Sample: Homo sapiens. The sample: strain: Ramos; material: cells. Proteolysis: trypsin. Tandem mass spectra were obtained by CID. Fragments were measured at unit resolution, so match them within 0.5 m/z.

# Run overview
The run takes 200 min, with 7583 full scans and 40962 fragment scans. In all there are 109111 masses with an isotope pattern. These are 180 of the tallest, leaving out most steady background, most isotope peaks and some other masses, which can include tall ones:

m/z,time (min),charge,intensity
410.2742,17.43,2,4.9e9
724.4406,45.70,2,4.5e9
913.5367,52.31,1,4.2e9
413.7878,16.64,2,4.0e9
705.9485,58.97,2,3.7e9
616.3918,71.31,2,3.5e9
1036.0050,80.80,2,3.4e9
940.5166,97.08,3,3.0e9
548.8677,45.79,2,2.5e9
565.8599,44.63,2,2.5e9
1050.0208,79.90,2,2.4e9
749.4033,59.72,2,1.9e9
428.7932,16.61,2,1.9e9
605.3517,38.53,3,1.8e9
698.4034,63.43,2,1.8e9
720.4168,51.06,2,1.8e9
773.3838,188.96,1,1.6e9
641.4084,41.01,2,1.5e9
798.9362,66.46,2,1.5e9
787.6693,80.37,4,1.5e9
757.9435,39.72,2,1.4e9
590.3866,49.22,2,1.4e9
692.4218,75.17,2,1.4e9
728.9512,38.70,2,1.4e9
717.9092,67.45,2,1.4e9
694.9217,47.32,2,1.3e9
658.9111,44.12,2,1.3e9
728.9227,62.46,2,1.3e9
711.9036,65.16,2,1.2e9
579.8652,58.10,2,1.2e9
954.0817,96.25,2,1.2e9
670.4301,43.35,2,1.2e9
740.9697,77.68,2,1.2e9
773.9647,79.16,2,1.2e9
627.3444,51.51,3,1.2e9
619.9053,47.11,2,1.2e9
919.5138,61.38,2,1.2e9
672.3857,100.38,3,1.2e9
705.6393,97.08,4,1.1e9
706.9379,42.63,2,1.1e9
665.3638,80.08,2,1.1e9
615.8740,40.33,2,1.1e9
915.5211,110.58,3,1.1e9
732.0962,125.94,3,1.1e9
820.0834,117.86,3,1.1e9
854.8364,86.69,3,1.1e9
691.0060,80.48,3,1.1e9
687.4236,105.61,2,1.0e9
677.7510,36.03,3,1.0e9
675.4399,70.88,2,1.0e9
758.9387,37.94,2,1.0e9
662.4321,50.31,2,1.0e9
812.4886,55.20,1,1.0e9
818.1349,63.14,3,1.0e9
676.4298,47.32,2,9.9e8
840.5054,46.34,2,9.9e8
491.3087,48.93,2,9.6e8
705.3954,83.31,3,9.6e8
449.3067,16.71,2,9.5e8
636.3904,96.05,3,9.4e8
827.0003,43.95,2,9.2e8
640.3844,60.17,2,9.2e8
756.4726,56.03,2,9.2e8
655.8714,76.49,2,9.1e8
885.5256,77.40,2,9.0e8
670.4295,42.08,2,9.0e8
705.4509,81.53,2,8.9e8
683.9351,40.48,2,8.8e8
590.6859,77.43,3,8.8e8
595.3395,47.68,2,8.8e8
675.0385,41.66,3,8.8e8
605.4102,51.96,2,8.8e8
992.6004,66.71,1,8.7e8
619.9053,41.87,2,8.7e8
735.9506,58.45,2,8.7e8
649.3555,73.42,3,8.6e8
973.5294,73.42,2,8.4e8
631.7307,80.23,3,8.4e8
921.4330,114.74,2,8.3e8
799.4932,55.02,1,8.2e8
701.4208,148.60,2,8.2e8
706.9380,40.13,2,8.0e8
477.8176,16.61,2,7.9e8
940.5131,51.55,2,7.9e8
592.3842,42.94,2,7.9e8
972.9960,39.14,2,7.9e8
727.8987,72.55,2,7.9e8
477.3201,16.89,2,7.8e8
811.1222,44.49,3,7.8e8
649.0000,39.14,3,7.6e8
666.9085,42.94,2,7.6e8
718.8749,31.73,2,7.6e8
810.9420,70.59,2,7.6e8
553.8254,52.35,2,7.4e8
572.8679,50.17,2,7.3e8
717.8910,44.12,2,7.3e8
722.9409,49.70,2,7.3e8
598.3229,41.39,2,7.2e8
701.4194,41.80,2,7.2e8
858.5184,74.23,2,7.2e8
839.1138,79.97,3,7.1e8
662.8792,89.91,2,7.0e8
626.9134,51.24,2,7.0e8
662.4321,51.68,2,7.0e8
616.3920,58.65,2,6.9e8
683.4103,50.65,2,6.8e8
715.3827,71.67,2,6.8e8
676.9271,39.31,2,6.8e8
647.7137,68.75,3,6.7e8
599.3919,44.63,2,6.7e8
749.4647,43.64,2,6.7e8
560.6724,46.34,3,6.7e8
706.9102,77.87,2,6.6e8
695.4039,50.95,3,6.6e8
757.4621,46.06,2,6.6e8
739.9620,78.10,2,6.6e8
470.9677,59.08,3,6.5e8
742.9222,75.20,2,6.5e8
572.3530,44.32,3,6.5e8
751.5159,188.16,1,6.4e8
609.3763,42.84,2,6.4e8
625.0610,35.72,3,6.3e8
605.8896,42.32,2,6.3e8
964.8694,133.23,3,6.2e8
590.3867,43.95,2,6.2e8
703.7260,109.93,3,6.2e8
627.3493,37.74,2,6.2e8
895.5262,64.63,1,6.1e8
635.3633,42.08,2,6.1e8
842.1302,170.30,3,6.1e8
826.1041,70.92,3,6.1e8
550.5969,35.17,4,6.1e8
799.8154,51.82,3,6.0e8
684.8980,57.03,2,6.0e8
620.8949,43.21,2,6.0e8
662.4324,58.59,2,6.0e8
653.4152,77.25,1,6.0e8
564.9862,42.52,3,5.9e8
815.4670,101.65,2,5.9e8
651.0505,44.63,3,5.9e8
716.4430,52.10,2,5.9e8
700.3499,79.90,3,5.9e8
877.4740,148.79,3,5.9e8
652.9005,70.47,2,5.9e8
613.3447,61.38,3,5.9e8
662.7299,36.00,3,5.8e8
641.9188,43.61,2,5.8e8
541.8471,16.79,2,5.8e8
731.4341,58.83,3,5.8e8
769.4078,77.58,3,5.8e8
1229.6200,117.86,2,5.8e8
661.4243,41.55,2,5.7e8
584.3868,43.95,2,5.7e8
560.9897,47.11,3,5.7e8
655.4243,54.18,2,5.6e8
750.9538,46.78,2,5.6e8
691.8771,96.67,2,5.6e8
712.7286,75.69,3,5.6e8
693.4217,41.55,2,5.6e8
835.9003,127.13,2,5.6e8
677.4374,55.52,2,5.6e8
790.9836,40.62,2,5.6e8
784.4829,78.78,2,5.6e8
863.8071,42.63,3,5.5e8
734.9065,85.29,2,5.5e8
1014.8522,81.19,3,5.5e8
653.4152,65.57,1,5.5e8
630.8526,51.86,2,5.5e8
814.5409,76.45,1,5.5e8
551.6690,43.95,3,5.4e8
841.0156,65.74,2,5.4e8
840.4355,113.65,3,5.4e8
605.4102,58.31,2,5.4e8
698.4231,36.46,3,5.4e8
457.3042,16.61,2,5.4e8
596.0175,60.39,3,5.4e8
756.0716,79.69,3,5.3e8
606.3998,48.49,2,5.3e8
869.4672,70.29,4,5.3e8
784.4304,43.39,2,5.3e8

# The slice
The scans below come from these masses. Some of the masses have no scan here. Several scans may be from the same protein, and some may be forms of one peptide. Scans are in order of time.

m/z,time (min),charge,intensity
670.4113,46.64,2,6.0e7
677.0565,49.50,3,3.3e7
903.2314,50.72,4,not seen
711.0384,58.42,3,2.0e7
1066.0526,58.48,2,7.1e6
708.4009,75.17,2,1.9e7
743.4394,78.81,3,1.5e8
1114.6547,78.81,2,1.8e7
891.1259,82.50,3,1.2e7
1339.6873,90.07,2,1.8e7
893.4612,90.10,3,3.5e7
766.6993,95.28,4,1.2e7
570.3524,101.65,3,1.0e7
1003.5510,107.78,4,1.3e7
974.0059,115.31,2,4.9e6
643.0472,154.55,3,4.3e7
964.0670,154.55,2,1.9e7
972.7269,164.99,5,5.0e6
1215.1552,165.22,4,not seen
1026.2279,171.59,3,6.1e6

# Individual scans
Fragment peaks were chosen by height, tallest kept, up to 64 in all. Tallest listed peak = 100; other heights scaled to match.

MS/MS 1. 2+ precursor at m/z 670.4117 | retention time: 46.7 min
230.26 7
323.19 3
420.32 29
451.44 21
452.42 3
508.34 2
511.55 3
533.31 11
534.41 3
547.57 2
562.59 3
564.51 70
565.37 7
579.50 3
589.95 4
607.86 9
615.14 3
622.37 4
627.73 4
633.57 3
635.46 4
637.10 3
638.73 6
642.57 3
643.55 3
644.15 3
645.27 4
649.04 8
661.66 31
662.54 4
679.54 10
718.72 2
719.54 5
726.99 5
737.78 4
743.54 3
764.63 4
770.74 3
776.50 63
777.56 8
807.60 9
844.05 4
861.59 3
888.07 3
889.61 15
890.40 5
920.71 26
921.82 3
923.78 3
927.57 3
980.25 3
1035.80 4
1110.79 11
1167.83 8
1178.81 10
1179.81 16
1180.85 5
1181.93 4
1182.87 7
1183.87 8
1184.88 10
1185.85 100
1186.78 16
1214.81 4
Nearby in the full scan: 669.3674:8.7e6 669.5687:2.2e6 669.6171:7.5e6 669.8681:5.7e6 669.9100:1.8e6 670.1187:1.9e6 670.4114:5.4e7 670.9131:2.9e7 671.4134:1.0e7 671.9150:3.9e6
Call: (+304.21)-DLEGIGK(+304.21)
Confidence: 0.55
Not ruled out: (+304.21)-DLGVEAK(+304.21) (confidence 0.10); something unlisted (confidence 0.35)
Matched peaks for the leading candidate:
230.26 7 ?
323.19 3 ?
420.32 29 b1
451.44 21 y1
452.42 3 y1 isotope
508.34 2 y2
511.55 3 ?
533.31 11 b2
534.41 3 b2 isotope
547.57 2 ?
562.59 3 ?
564.51 70 ?
565.37 7 ?
579.50 3 ?
589.95 4 ?
607.86 9 ?
615.14 3 ?
622.37 4 ?
627.73 4 ?
633.57 3 ?
635.46 4 ?
637.10 3 ?
638.73 6 ?
642.57 3 ?
643.55 3 ?
644.15 3 ?
645.27 4 ?
649.04 8 ?
661.66 31 p-H2O++
662.54 4 ?
679.54 10 ?
718.72 2 ?
719.54 5 b4
726.99 5 ?
737.78 4 ?
743.54 3 ?
764.63 4 ?
770.74 3 ?
776.50 63 ?
777.56 8 ?
807.60 9 y5
844.05 4 ?
861.59 3 a6
888.07 3 ?
889.61 15 b6
890.40 5 ?
920.71 26 y6
921.82 3 y6 isotope
923.78 3 ?
927.57 3 ?
980.25 3 ?
1035.80 4 ?
1110.79 11 ?
1167.83 8 ?
1178.81 10 ?
1179.81 16 ?
1180.85 5 ?
1181.93 4 ?
1182.87 7 ?
1183.87 8 ?
1184.88 10 ?
1185.85 100 ?
1186.78 16 ?
1214.81 4 ?

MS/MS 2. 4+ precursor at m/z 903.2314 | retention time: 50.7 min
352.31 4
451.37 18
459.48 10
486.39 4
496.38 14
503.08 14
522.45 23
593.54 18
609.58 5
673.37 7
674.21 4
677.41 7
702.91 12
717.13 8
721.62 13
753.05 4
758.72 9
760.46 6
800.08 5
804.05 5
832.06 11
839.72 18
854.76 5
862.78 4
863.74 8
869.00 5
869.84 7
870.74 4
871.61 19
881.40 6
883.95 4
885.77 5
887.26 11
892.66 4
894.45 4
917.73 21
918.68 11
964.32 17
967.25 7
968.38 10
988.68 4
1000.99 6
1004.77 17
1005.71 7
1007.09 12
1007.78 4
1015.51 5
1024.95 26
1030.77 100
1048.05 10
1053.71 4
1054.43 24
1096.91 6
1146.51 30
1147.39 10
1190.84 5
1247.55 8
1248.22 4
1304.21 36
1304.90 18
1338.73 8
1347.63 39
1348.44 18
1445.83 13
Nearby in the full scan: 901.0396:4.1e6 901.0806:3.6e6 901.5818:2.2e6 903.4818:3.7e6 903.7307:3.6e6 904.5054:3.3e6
Call: (+304.21)-ARPSQFPEQSSSAQQNGSVSDISPVQAAK(+304.21)
Confidence: 0.99
Matched peaks:
352.31 4 ?
451.37 18 y1
459.48 10 y6++
486.39 4 ?
496.38 14 b6++
503.08 14 y7++
522.45 23 y2
593.54 18 y3
609.58 5 b8++
673.37 7 ?
674.21 4 ?
677.41 7 ?
702.91 12 ?
717.13 8 b10++
721.62 13 y4
753.05 4 ?
758.72 9 ?
760.46 6 b11++
800.08 5 ?
804.05 5 b12++
832.06 11 ?
839.72 18 ?
854.76 5 ?
862.78 4 ?
863.74 8 ?
869.00 5 ?
869.84 7 ?
870.74 4 ?
871.61 19 ?
881.40 6 ?
883.95 4 ?
885.77 5 ?
887.26 11 ?
892.66 4 ?
894.45 4 ?
917.73 21 y6
918.68 11 y6 isotope
964.32 17 ?
967.25 7 y16++
968.38 10 ?
988.68 4 ?
1000.99 6 ?
1004.77 17 y7
1005.71 7 y7 isotope
1007.09 12 ?
1007.78 4 ?
1015.51 5 ?
1024.95 26 b16++
1030.77 100 ?
1048.05 10 ?
1053.71 4 ?
1054.43 24 ?
1096.91 6 b18++
1146.51 30 b19++
1147.39 10 ?
1190.84 5 ?
1247.55 8 b21++
1248.22 4 ?
1304.21 36 ?
1304.90 18 ?
1338.73 8 ?
1347.63 39 b23++
1348.44 18 ?
1445.83 13 ?

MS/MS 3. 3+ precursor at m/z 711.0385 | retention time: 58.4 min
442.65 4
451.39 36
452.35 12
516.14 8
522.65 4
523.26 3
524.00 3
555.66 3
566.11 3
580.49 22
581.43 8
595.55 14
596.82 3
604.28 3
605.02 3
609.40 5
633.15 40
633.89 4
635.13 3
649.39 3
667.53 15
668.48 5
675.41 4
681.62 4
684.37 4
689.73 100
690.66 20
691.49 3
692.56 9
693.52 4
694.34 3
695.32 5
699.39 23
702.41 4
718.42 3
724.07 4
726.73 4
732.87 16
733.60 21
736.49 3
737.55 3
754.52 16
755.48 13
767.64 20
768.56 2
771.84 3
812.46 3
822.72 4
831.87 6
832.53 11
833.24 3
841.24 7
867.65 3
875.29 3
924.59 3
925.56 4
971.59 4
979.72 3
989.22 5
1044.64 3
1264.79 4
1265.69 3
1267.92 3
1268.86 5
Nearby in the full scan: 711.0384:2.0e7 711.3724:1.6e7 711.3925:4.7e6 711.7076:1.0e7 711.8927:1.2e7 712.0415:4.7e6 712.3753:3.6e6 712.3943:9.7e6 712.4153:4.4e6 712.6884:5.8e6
Call: (+304.21)-YSEQMTYGISSEK(+304.21)
Confidence: 0.99
Matched peaks:
442.65 4 ?
451.39 36 y1
452.35 12 y1 isotope
516.14 8 ?
522.65 4 ?
523.26 3 ?
524.00 3 ?
555.66 3 ?
566.11 3 ?
580.49 22 y2
581.43 8 y2 isotope
595.55 14 ?
596.82 3 ?
604.28 3 ?
605.02 3 ?
609.40 5 ?
633.15 40 b8++
633.89 4 ?
635.13 3 ?
649.39 3 ?
667.53 15 y3
668.48 5 y3 isotope
675.41 4 ?
681.62 4 ?
684.37 4 b3
689.73 100 b9++
690.66 20 ?
691.49 3 ?
692.56 9 ?
693.52 4 ?
694.34 3 ?
695.32 5 ?
699.39 23 ?
702.41 4 ?
718.42 3 ?
724.07 4 ?
726.73 4 ?
732.87 16 b10++
733.60 21 ?
736.49 3 y4-H2O
737.55 3 ?
754.52 16 y4
755.48 13 ?
767.64 20 b11-H2O++
768.56 2 ?
771.84 3 ?
812.46 3 b4
822.72 4 ?
831.87 6 ?
832.53 11 y12++
833.24 3 ?
841.24 7 ?
867.65 3 y5
875.29 3 ?
924.59 3 y6
925.56 4 b5-H2O
971.59 4 ?
979.72 3 ?
989.22 5 ?
1044.64 3 b6
1264.79 4 b8
1265.69 3 b8 isotope
1267.92 3 ?
1268.86 5 ?

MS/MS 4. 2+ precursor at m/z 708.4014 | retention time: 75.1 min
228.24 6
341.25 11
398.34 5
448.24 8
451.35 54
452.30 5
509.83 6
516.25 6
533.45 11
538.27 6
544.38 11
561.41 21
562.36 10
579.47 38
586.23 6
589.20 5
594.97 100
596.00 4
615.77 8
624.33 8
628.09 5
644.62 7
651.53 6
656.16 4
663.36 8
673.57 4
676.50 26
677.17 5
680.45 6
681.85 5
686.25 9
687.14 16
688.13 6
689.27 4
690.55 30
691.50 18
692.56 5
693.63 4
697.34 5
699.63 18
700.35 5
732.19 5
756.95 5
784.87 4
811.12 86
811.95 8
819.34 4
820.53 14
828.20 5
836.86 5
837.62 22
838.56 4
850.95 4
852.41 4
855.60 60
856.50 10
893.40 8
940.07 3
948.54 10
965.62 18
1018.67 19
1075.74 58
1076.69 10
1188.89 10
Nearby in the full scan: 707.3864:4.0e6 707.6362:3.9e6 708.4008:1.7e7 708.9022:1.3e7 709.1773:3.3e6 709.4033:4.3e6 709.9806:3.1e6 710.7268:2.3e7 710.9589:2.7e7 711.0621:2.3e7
Call: NIIGYFEQK(+304.21)
Confidence: 0.99
Matched peaks:
228.24 6 b2
341.25 11 b3
398.34 5 b4
448.24 8 ?
451.35 54 y1
452.30 5 y1 isotope
509.83 6 ?
516.25 6 ?
533.45 11 a5
538.27 6 ?
544.38 11 b5-NH3
561.41 21 b5
562.36 10 b5 isotope
579.47 38 y2
586.23 6 ?
589.20 5 ?
594.97 100 y7++
596.00 4 ?
615.77 8 ?
624.33 8 ?
628.09 5 ?
644.62 7 ?
651.53 6 y8++
656.16 4 ?
663.36 8 ?
673.57 4 ?
676.50 26 ?
677.17 5 ?
680.45 6 a6
681.85 5 ?
686.25 9 ?
687.14 16 ?
688.13 6 ?
689.27 4 ?
690.55 30 b6-H2O or y3-H2O
691.50 18 ?
692.56 5 ?
693.63 4 ?
697.34 5 ?
699.63 18 p-H2O++
700.35 5 ?
732.19 5 ?
756.95 5 ?
784.87 4 ?
811.12 86 ?
811.95 8 ?
819.34 4 ?
820.53 14 b7-NH3
828.20 5 ?
836.86 5 ?
837.62 22 b7 or y4-H2O
838.56 4 ?
850.95 4 ?
852.41 4 ?
855.60 60 y4
856.50 10 y4 isotope
893.40 8 ?
940.07 3 ?
948.54 10 b8-NH3
965.62 18 b8
1018.67 19 y5
1075.74 58 y6
1076.69 10 y6 isotope
1188.89 10 y7

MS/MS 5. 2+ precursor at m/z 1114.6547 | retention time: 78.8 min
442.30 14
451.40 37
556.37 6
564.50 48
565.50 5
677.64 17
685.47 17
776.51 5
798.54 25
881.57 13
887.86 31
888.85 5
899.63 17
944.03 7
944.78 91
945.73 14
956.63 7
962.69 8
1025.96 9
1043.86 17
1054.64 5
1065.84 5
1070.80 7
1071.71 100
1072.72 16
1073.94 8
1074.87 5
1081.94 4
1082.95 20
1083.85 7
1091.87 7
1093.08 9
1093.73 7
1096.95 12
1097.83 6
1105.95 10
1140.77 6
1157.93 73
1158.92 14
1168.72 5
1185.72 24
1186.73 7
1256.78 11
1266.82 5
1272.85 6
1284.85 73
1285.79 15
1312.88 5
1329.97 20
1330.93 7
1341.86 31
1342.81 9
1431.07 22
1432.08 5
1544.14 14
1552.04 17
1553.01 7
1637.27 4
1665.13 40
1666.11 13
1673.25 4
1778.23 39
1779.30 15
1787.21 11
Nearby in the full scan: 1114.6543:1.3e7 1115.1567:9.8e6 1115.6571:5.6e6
Call: (+304.21)-HNELTGDNVGPLILK(+304.21)
Confidence: 0.99
Matched peaks:
442.30 14 b1
451.40 37 y1
556.37 6 b2
564.50 48 y2
565.50 5 y2 isotope
677.64 17 y3
685.47 17 b3
776.51 5 ?
798.54 25 b4
881.57 13 b5-H2O
887.86 31 y5
888.85 5 y5 isotope
899.63 17 b5
944.03 7 ?
944.78 91 y6
945.73 14 y6 isotope
956.63 7 b6
962.69 8 ?
1025.96 9 ?
1043.86 17 y7
1054.64 5 b7-NH3
1065.84 5 ?
1070.80 7 ?
1071.71 100 b7
1072.72 16 b7 isotope
1073.94 8 ?
1074.87 5 ?
1081.94 4 ?
1082.95 20 ?
1083.85 7 ?
1091.87 7 ?
1093.08 9 ?
1093.73 7 ?
1096.95 12 ?
1097.83 6 ?
1105.95 10 p-H2O++
1140.77 6 ?
1157.93 73 y8
1158.92 14 y8 isotope
1168.72 5 b8-NH3
1185.72 24 b8
1186.73 7 b8 isotope
1256.78 11 a9
1266.82 5 b9-H2O
1272.85 6 y9
1284.85 73 b9
1285.79 15 b9 isotope
1312.88 5 y10-NH3
1329.97 20 y10
1330.93 7 y10 isotope
1341.86 31 b10
1342.81 9 b10 isotope
1431.07 22 y11
1432.08 5 y11 isotope
1544.14 14 y12
1552.04 17 b12
1553.01 7 b12 isotope
1637.27 4 ?
1665.13 40 b13
1666.11 13 b13 isotope
1673.25 4 y13
1778.23 39 b14
1779.30 15 b14 isotope
1787.21 11 y14

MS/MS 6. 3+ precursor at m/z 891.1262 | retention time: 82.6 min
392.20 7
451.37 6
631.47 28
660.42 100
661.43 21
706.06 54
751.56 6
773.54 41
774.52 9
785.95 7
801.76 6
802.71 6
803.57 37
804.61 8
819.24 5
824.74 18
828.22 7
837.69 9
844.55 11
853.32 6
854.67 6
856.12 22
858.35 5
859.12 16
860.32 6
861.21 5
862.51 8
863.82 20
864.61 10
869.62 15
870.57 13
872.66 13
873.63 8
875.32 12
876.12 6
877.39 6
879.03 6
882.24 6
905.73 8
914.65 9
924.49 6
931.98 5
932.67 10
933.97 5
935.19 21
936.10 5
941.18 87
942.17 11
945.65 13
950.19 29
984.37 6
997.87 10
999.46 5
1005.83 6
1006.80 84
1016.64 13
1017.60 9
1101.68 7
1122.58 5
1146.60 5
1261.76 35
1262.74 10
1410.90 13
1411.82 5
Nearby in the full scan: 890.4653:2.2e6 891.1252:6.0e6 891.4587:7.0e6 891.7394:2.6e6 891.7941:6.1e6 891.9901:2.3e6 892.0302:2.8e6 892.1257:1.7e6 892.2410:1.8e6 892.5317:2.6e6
Call: (+304.21)-SPTNVSPNC(+57.02)PPAEATALPFSGPR
Confidence: 0.90
Matched peaks:
392.20 7 b1
451.37 6 ?
631.47 28 b9++
660.42 100 y6
661.43 21 y6 isotope
706.06 54 y14++
751.56 6 ?
773.54 41 y7
774.52 9 y7 isotope
785.95 7 y15++
801.76 6 ?
802.71 6 ?
803.57 37 b5
804.61 8 b5 isotope
819.24 5 ?
824.74 18 ?
828.22 7 ?
837.69 9 ?
844.55 11 y8
853.32 6 ?
854.67 6 ?
856.12 22 ?
858.35 5 ?
859.12 16 ?
860.32 6 ?
861.21 5 ?
862.51 8 ?
863.82 20 b14++
864.61 10 ?
869.62 15 ?
870.57 13 ?
872.66 13 b6-H2O
873.63 8 ?
875.32 12 ?
876.12 6 ?
877.39 6 ?
879.03 6 ?
882.24 6 ?
905.73 8 b15-H2O++
914.65 9 b15++
924.49 6 ?
931.98 5 ?
932.67 10 ?
933.97 5 ?
935.19 21 y18++
936.10 5 ?
941.18 87 b16-H2O++
942.17 11 ?
945.65 13 y9
950.19 29 b16++
984.37 6 ?
997.87 10 b17-H2O++
999.46 5 ?
1005.83 6 ?
1006.80 84 b17++
1016.64 13 y10
1017.60 9 y10 isotope
1101.68 7 b8
1122.58 5 ?
1146.60 5 ?
1261.76 35 b9
1262.74 10 b9 isotope
1410.90 13 y14
1411.82 5 y14 isotope

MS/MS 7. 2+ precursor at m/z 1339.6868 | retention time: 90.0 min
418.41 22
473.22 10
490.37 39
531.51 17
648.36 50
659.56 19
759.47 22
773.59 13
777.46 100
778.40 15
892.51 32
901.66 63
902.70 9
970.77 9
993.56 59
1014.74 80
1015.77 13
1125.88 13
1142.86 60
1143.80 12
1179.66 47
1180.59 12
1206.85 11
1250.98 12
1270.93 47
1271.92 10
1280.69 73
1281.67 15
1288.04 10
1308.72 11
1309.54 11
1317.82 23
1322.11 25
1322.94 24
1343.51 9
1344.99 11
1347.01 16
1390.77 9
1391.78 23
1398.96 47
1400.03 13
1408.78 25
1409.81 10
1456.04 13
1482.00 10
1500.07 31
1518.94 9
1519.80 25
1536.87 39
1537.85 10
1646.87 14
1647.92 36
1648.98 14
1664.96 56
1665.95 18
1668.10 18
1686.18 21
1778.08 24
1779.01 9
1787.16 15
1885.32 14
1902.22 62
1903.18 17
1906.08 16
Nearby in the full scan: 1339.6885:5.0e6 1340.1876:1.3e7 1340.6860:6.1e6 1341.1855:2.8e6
Call: (+304.21)-LLQNQIQQQTWTDEGTPSMR
Confidence: 0.99
Matched peaks:
418.41 22 b1
473.22 10 ?
490.37 39 y4
531.51 17 b2
648.36 50 y6
659.56 19 b3
759.47 22 y7-H2O
773.59 13 b4
777.46 100 y7
778.40 15 y7 isotope
892.51 32 y8
901.66 63 b5
902.70 9 b5 isotope
970.77 9 ?
993.56 59 y9
1014.74 80 b6
1015.77 13 b6 isotope
1125.88 13 b7-NH3
1142.86 60 b7
1143.80 12 b7 isotope
1179.66 47 y10
1180.59 12 y10 isotope
1206.85 11 ?
1250.98 12 ?
1270.93 47 b8
1271.92 10 b8 isotope
1280.69 73 y11
1281.67 15 y11 isotope
1288.04 10 ?
1308.72 11 ?
1309.54 11 ?
1317.82 23 ?
1322.11 25 ?
1322.94 24 ?
1343.51 9 ?
1344.99 11 ?
1347.01 16 ?
1390.77 9 y12-H2O
1391.78 23 y12-NH3
1398.96 47 b9
1400.03 13 b9 isotope
1408.78 25 y12
1409.81 10 y12 isotope
1456.04 13 ?
1482.00 10 b10-H2O
1500.07 31 b10
1518.94 9 ?
1519.80 25 y13-NH3
1536.87 39 y13
1537.85 10 y13 isotope
1646.87 14 y14-H2O
1647.92 36 ?
1648.98 14 ?
1664.96 56 y14
1665.95 18 y14 isotope
1668.10 18 b11-H2O
1686.18 21 b11
1778.08 24 y15
1779.01 9 y15 isotope
1787.16 15 b12
1885.32 14 ?
1902.22 62 b13
1903.18 17 b13 isotope
1906.08 16 y16

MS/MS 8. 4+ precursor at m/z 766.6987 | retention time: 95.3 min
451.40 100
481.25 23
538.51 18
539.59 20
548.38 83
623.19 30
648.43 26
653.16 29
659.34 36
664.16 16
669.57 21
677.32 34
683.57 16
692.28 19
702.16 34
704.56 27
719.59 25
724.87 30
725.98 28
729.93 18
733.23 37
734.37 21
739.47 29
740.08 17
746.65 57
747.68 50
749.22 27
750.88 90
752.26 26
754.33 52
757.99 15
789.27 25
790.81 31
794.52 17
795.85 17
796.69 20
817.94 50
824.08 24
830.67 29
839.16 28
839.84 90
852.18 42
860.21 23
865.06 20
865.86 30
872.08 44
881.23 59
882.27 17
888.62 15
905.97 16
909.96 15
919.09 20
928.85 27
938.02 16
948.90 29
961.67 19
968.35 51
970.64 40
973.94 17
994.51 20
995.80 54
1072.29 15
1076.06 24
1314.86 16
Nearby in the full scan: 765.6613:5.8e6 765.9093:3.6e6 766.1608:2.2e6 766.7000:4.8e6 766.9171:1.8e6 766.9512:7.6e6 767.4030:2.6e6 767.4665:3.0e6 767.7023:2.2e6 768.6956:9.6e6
Call: (+304.21)-DLDVITIPSK(+304.21)DVVM(+15.99)VHEPK(+304.21)
Confidence: 0.99
Matched peaks:
451.40 100 y1
481.25 23 ?
538.51 18 ?
539.59 20 ?
548.38 83 y2
623.19 30 ?
648.43 26 b3
653.16 29 ?
659.34 36 ?
664.16 16 ?
669.57 21 ?
677.32 34 y3
683.57 16 ?
692.28 19 ?
702.16 34 y13+++
704.56 27 ?
719.59 25 ?
724.87 30 ?
725.98 28 ?
729.93 18 ?
733.23 37 ?
734.37 21 ?
739.47 29 ?
740.08 17 ?
746.65 57 ?
747.68 50 ?
749.22 27 ?
750.88 90 ?
752.26 26 ?
754.33 52 ?
757.99 15 ?
789.27 25 ?
790.81 31 ?
794.52 17 ?
795.85 17 ?
796.69 20 ?
817.94 50 ?
824.08 24 ?
830.67 29 ?
839.16 28 ?
839.84 90 b17+++
852.18 42 ?
860.21 23 ?
865.06 20 ?
865.86 30 ?
872.08 44 b18+++
881.23 59 ?
882.27 17 ?
888.62 15 ?
905.97 16 ?
909.96 15 ?
919.09 20 ?
928.85 27 ?
938.02 16 ?
948.90 29 ?
961.67 19 b6
968.35 51 ?
970.64 40 ?
973.94 17 ?
994.51 20 ?
995.80 54 y12++
1072.29 15 ?
1076.06 24 b14++
1314.86 16 ?

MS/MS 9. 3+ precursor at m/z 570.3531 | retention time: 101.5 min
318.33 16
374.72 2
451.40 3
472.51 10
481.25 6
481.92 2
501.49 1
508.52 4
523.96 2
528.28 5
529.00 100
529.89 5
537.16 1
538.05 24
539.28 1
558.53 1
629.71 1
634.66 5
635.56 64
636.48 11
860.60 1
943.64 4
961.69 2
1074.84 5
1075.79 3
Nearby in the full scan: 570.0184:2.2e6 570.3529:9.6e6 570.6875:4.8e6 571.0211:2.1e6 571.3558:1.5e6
Relative to scan 8, this peptide measures about 1354.73 Da lighter. Recurring here: scan 8's b6 and y1. Shifted by that mass, divided by the ion's charge: scan 8's y12++ to 318.33 (y3++ here).
Call: (+304.21)-DLDVITIPSK(+304.21)
Confidence: 0.85
Not ruled out: (+304.21)-EIDVISIPSK(+304.21) (confidence 0.10)
Matched peaks for the leading candidate:
318.33 16 y3++
374.72 2 ?
451.40 3 y1
472.51 10 b6-H2O++
481.25 6 b6++
481.92 2 ?
501.49 1 ?
508.52 4 ?
523.96 2 ?
528.28 5 ?
529.00 100 b7-H2O++
529.89 5 ?
537.16 1 ?
538.05 24 b7++
539.28 1 ?
558.53 1 ?
629.71 1 ?
634.66 5 ?
635.56 64 y3
636.48 11 y3 isotope
860.60 1 b5
943.64 4 b6-H2O
961.69 2 b6
1074.84 5 b7
1075.79 3 b7 isotope

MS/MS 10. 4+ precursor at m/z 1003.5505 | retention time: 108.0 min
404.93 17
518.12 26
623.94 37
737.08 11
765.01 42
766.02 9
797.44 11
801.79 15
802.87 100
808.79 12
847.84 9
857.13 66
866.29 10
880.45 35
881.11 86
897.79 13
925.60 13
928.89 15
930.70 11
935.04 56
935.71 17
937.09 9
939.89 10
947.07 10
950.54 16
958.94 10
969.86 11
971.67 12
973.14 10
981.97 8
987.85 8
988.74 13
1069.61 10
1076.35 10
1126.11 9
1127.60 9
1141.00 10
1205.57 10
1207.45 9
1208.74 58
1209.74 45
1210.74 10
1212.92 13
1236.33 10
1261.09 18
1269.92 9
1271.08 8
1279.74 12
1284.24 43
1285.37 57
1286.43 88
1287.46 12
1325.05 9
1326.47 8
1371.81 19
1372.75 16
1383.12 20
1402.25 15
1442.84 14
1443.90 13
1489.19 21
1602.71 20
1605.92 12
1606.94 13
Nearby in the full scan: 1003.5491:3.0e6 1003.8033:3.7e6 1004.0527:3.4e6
Call: (+304.21)-AK(+304.21)PEPDILEEEK(+304.21)IYAYPSNITSETGFR via the M+1 peak
Confidence: 0.90
Not ruled out: (+304.21)-AK(+304.21)PEPDILEEEK(+304.21)IYAYPSN(+0.98)ITSETGFR (confidence 0.10)
Matched peaks for the leading candidate:
404.93 17 b2++
518.12 26 b4++
623.94 37 b6++
737.08 11 b8++
765.01 42 ?
766.02 9 ?
797.44 11 y7
801.79 15 b9++
802.87 100 ?
808.79 12 ?
847.84 9 ?
857.13 66 b14+++
866.29 10 b10++
880.45 35 ?
881.11 86 ?
897.79 13 ?
925.60 13 ?
928.89 15 ?
930.70 11 b11++
935.04 56 b16+++
935.71 17 ?
937.09 9 ?
939.89 10 ?
947.07 10 ?
950.54 16 ?
958.94 10 ?
969.86 11 ?
971.67 12 ?
973.14 10 ?
981.97 8 ?
987.85 8 ?
988.74 13 ?
1069.61 10 ?
1076.35 10 y16++
1126.11 9 ?
1127.60 9 ?
1141.00 10 y17++
1205.57 10 y18++ or b24-H2O+++
1207.45 9 ?
1208.74 58 y11
1209.74 45 y11 isotope
1210.74 10 ?
1212.92 13 ?
1236.33 10 ?
1261.09 18 ?
1269.92 9 y19++
1271.08 8 ?
1279.74 12 ?
1284.24 43 ?
1285.37 57 ?
1286.43 88 ?
1287.46 12 ?
1325.05 9 ?
1326.47 8 y20++
1371.81 19 y12
1372.75 16 y12 isotope
1383.12 20 y21++
1402.25 15 b16++
1442.84 14 y13
1443.90 13 y13 isotope
1489.19 21 y23++
1602.71 20 ?
1605.92 12 y14
1606.94 13 y14 isotope

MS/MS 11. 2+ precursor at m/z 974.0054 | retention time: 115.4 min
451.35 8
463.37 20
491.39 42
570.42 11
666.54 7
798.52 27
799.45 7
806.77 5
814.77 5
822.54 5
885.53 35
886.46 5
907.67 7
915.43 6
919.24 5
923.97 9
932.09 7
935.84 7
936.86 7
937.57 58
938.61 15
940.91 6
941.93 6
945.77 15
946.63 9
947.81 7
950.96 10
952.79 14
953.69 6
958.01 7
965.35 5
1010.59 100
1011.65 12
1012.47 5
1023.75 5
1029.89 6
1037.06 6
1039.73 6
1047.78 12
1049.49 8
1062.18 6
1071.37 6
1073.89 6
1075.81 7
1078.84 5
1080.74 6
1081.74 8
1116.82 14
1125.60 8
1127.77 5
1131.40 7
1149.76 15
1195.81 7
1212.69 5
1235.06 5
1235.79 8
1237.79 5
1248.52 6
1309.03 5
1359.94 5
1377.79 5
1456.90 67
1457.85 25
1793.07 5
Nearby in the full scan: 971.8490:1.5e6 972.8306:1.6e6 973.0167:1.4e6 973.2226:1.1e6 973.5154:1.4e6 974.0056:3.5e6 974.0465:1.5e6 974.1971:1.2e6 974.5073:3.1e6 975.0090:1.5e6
Call: (+304.21)-WPFSDPDVEGQLPR
Confidence: 0.99
Matched peaks:
451.35 8 ?
463.37 20 a1
491.39 42 b1
570.42 11 y5 or b2-H2O
666.54 7 ?
798.52 27 y7
799.45 7 y7 isotope
806.77 5 ?
814.77 5 ?
822.54 5 b4
885.53 35 ?
886.46 5 ?
907.67 7 ?
915.43 6 ?
919.24 5 ?
923.97 9 ?
932.09 7 ?
935.84 7 ?
936.86 7 ?
937.57 58 b5
938.61 15 b5 isotope
940.91 6 ?
941.93 6 ?
945.77 15 ?
946.63 9 ?
947.81 7 ?
950.96 10 ?
952.79 14 ?
953.69 6 ?
958.01 7 ?
965.35 5 ?
1010.59 100 y9
1011.65 12 y9 isotope
1012.47 5 ?
1023.75 5 ?
1029.89 6 ?
1037.06 6 ?
1039.73 6 ?
1047.78 12 ?
1049.49 8 ?
1062.18 6 ?
1071.37 6 ?
1073.89 6 ?
1075.81 7 ?
1078.84 5 ?
1080.74 6 ?
1081.74 8 ?
1116.82 14 ?
1125.60 8 y10
1127.77 5 ?
1131.40 7 ?
1149.76 15 b7
1195.81 7 ?
1212.69 5 y11
1235.06 5 ?
1235.79 8 ?
1237.79 5 ?
1248.52 6 ?
1309.03 5 ?
1359.94 5 ?
1377.79 5 b9
1456.90 67 y13
1457.85 25 y13 isotope
1793.07 5 ?

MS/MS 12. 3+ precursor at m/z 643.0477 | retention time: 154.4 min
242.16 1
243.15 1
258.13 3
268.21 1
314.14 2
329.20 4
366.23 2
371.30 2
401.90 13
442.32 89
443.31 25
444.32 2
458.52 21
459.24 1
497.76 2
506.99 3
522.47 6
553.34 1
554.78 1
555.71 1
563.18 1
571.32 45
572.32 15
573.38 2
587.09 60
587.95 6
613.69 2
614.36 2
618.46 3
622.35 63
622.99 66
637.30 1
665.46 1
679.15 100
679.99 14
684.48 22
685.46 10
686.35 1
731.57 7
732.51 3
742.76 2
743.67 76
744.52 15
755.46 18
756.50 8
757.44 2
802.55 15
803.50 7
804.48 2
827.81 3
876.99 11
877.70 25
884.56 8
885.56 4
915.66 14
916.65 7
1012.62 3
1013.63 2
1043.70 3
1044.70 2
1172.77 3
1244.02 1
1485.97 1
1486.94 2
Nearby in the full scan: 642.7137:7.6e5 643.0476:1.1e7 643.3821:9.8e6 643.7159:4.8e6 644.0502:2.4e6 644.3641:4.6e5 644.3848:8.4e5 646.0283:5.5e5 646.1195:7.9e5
Call: (+304.21)-ELALALQEALEPAVR
Confidence: 0.99
Matched peaks:
242.16 1 ?
243.15 1 ?
258.13 3 ?
268.21 1 ?
314.14 2 ?
329.20 4 ?
366.23 2 ?
371.30 2 ?
401.90 13 b5++
442.32 89 y4
443.31 25 y4 isotope
444.32 2 ?
458.52 21 b6++
459.24 1 ?
497.76 2 ?
506.99 3 y9++
522.47 6 b7++
553.34 1 ?
554.78 1 ?
555.71 1 ?
563.18 1 ?
571.32 45 y5
572.32 15 y5 isotope
573.38 2 ?
587.09 60 b8++
587.95 6 ?
613.69 2 ?
614.36 2 ?
618.46 3 b3
622.35 63 b9++
622.99 66 ?
637.30 1 ?
665.46 1 ?
679.15 100 b10++
679.99 14 ?
684.48 22 y6
685.46 10 y6 isotope
686.35 1 ?
731.57 7 b4
732.51 3 b4 isotope
742.76 2 ?
743.67 76 b11++
744.52 15 ?
755.46 18 y7
756.50 8 y7 isotope
757.44 2 ?
802.55 15 b5
803.50 7 b5 isotope
804.48 2 ?
827.81 3 b13++
876.99 11 b14++
877.70 25 ?
884.56 8 y8
885.56 4 y8 isotope
915.66 14 b6
916.65 7 b6 isotope
1012.62 3 y9
1013.63 2 y9 isotope
1043.70 3 b7
1044.70 2 b7 isotope
1172.77 3 b8
1244.02 1 ?
1485.97 1 b11
1486.94 2 b11 isotope

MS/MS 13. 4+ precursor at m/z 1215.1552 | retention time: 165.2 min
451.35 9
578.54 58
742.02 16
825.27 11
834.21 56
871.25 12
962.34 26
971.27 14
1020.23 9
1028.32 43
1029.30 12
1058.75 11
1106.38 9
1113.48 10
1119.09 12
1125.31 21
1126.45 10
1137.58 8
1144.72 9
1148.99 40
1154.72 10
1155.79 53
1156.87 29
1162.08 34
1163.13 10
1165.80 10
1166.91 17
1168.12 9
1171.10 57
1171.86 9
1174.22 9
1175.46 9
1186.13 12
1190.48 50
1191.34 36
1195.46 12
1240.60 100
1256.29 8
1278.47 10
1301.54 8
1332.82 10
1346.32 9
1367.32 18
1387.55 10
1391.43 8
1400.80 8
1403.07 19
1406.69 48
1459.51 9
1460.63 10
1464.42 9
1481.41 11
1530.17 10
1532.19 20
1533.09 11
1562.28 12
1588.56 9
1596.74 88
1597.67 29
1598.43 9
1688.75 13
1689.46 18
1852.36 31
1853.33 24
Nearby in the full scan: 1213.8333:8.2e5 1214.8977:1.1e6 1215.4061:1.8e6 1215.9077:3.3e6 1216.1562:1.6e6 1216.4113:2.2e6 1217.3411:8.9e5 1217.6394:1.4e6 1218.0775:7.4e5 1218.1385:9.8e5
Call: (+304.21)-GK(+304.21)EIDLESIFSLNPDLVPDEEIEPSPETPPPPASSAK(+304.21)
Confidence: 0.90
Matched peaks:
451.35 9 y1
578.54 58 y9++
742.02 16 y12++
825.27 11 ?
834.21 56 y14++
871.25 12 b10++
962.34 26 ?
971.27 14 b12++
1020.23 9 ?
1028.32 43 b13++
1029.30 12 ?
1058.75 11 y8
1106.38 9 ?
1113.48 10 ?
1119.09 12 ?
1125.31 21 ?
1126.45 10 ?
1137.58 8 y9-H2O
1144.72 9 ?
1148.99 40 ?
1154.72 10 ?
1155.79 53 y9
1156.87 29 y9 isotope
1162.08 34 ?
1163.13 10 ?
1165.80 10 ?
1166.91 17 ?
1168.12 9 ?
1171.10 57 ?
1171.86 9 ?
1174.22 9 ?
1175.46 9 ?
1186.13 12 ?
1190.48 50 y20++
1191.34 36 ?
1195.46 12 ?
1240.60 100 b17++
1256.29 8 ?
1278.47 10 ?
1301.54 8 ?
1332.82 10 ?
1346.32 9 b19++
1367.32 18 ?
1387.55 10 ?
1391.43 8 ?
1400.80 8 ?
1403.07 19 ?
1406.69 48 ?
1459.51 9 y25++
1460.63 10 ?
1464.42 9 ?
1481.41 11 ?
1530.17 10 ?
1532.19 20 b22++
1533.09 11 ?
1562.28 12 ?
1588.56 9 ?
1596.74 88 b23++
1597.67 29 ?
1598.43 9 ?
1688.75 13 b25++
1689.46 18 y29++
1852.36 31 b28++
1853.33 24 ?

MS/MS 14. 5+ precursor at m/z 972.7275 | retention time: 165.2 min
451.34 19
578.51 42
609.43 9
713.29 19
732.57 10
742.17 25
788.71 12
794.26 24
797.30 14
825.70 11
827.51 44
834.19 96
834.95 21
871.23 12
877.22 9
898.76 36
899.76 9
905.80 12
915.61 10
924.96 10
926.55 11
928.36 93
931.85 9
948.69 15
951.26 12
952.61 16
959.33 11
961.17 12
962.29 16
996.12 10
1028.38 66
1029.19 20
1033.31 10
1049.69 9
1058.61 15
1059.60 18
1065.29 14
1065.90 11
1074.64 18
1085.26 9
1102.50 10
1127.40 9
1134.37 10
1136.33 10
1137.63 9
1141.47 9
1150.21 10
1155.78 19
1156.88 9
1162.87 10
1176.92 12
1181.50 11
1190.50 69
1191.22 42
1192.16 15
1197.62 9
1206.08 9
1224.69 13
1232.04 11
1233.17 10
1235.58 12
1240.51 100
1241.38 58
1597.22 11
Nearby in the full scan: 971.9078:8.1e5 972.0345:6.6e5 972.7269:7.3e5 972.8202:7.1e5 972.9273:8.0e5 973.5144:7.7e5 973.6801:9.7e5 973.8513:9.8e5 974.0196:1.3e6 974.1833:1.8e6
Call: (+304.21)-GK(+304.21)EIDLESIFSLNPDLVPDEEIEPSPETPPPPASSAK(+304.21) via the M+2 peak
Confidence: 0.80
Not ruled out: (+304.21)-GK(+304.21)EIDLESIFSLN(+0.98)PDLVPDEEIEPSPETPPPPASSAK(+304.21) via the M+1 peak (confidence 0.10)
Matched peaks for the leading candidate:
451.34 19 y1
578.51 42 y9++
609.43 9 y3
713.29 19 ?
732.57 10 ?
742.17 25 y12++
788.71 12 ?
794.26 24 ?
797.30 14 ?
825.70 11 ?
827.51 44 ?
834.19 96 y14++
834.95 21 ?
871.23 12 b10++
877.22 9 ?
898.76 36 y15++
899.76 9 ?
905.80 12 ?
915.61 10 ?
924.96 10 ?
926.55 11 ?
928.36 93 ?
931.85 9 ?
948.69 15 ?
951.26 12 ?
952.61 16 ?
959.33 11 ?
961.17 12 ?
962.29 16 ?
996.12 10 ?
1028.38 66 b13++
1029.19 20 ?
1033.31 10 ?
1049.69 9 ?
1058.61 15 y8
1059.60 18 ?
1065.29 14 ?
1065.90 11 ?
1074.64 18 ?
1085.26 9 ?
1102.50 10 ?
1127.40 9 ?
1134.37 10 b15++
1136.33 10 ?
1137.63 9 y9-H2O
1141.47 9 y19++
1150.21 10 ?
1155.78 19 y9
1156.88 9 y9 isotope
1162.87 10 ?
1176.92 12 ?
1181.50 11 ?
1190.50 69 y20++
1191.22 42 ?
1192.16 15 ?
1197.62 9 ?
1206.08 9 ?
1224.69 13 ?
1232.04 11 ?
1233.17 10 ?
1235.58 12 ?
1240.51 100 b17++
1241.38 58 ?
1597.22 11 ?

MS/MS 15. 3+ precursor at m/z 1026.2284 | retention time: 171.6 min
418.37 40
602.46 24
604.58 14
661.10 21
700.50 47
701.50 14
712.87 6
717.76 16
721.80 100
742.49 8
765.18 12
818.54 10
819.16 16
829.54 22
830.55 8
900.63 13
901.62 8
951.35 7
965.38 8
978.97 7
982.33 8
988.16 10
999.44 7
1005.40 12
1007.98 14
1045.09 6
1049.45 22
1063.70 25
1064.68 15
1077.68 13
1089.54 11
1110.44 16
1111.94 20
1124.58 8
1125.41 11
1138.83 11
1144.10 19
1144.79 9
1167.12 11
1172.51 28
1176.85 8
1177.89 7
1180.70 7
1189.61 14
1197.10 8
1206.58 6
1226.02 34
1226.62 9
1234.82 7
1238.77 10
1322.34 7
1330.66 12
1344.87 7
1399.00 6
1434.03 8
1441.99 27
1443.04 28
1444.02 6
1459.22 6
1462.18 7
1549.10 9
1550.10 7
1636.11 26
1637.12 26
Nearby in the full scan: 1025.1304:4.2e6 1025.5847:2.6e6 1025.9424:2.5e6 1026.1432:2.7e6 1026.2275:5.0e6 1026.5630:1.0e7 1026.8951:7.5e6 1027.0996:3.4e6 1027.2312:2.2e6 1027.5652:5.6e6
Call: (+304.21)-LPSPPGPQELLDSPPALYAEPLDSLR
Confidence: 0.90
Matched peaks:
418.37 40 b1
602.46 24 b3
604.58 14 b9++
661.10 21 b10++
700.50 47 y6
701.50 14 y6 isotope
712.87 6 ?
717.76 16 ?
721.80 100 y13++
742.49 8 ?
765.18 12 y14++
818.54 10 b13++
819.16 16 ?
829.54 22 y7
830.55 8 y7 isotope
900.63 13 y8
901.62 8 y8 isotope
951.35 7 b16++
965.38 8 ?
978.97 7 ?
982.33 8 ?
988.16 10 ?
999.44 7 ?
1005.40 12 ?
1007.98 14 b17++
1045.09 6 ?
1049.45 22 ?
1063.70 25 y9
1064.68 15 y9 isotope
1077.68 13 ?
1089.54 11 b18++
1110.44 16 ?
1111.94 20 ?
1124.58 8 b19++
1125.41 11 ?
1138.83 11 ?
1144.10 19 ?
1144.79 9 ?
1167.12 11 ?
1172.51 28 ?
1176.85 8 y10
1177.89 7 y10 isotope
1180.70 7 ?
1189.61 14 y22++ or b20++
1197.10 8 ?
1206.58 6 ?
1226.02 34 ?
1226.62 9 ?
1234.82 7 ?
1238.77 10 ?
1322.34 7 ?
1330.66 12 y25++
1344.87 7 y12
1399.00 6 ?
1434.03 8 b11
1441.99 27 y13
1443.04 28 b25-H2O++
1444.02 6 ?
1459.22 6 ?
1462.18 7 ?
1549.10 9 ?
1550.10 7 ?
1636.11 26 b13
1637.12 26 b13 isotope

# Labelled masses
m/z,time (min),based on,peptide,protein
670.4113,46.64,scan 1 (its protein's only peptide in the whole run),(+304.21)-DLEGIGK(+304.21) (uncertain),"DST, if the peptide is right (rests on one peptide)"
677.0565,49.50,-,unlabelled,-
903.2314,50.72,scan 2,(+304.21)-ARPSQFPEQSSSAQQNGSVSDISPVQAAK(+304.21),KIF2A
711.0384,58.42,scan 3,(+304.21)-YSEQMTYGISSEK(+304.21),CHUK
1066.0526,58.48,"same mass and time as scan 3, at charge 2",(+304.21)-YSEQMTYGISSEK(+304.21),CHUK
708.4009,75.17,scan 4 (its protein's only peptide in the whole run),NIIGYFEQK(+304.21),ERP44 (rests on one peptide)
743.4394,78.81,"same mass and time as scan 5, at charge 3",(+304.21)-HNELTGDNVGPLILK(+304.21),CISD2
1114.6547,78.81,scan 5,(+304.21)-HNELTGDNVGPLILK(+304.21),CISD2
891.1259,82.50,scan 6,(+304.21)-SPTNVSPNC(+57.02)PPAEATALPFSGPR,CEP68
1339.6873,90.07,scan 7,(+304.21)-LLQNQIQQQTWTDEGTPSMR,LNPEP
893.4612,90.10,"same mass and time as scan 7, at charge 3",(+304.21)-LLQNQIQQQTWTDEGTPSMR,LNPEP
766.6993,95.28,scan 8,(+304.21)-DLDVITIPSK(+304.21)DVVM(+15.99)VHEPK(+304.21),KIF2A
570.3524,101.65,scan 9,(+304.21)-DLDVITIPSK(+304.21),KIF2A
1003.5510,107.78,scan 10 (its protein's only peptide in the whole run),(+304.21)-AK(+304.21)PEPDILEEEK(+304.21)IYAYPSNITSETGFR via the M+1 peak,TMEM192 (rests on one peptide)
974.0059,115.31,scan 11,(+304.21)-WPFSDPDVEGQLPR,CEP68
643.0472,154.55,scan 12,(+304.21)-ELALALQEALEPAVR,EXOSC6
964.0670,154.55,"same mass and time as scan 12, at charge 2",(+304.21)-ELALALQEALEPAVR,EXOSC6
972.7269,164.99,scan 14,(+304.21)-GK(+304.21)EIDLESIFSLNPDLVPDEEIEPSPETPPPPASSAK(+304.21) via the M+2 peak (uncertain),KIF2A
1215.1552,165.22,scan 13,(+304.21)-GK(+304.21)EIDLESIFSLNPDLVPDEEIEPSPETPPPPASSAK(+304.21),KIF2A
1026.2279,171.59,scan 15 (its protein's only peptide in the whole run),(+304.21)-LPSPPGPQELLDSPPALYAEPLDSLR,DOK1 (rests on one peptide)

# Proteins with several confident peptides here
- Scans 2, 8, 9, 13 and 14: 4 peptides of Kinesin-like protein KIF2A (KIF2A, O00139). These scans cover residues 51-87, 118-146 and 242-260 of its 706 residues.
- Scans 6 and 11: 2 peptides of Centrosomal protein of 68 kDa (CEP68, Q76N32). These scans cover residues 349-371 and 600-613 of its 757 residues.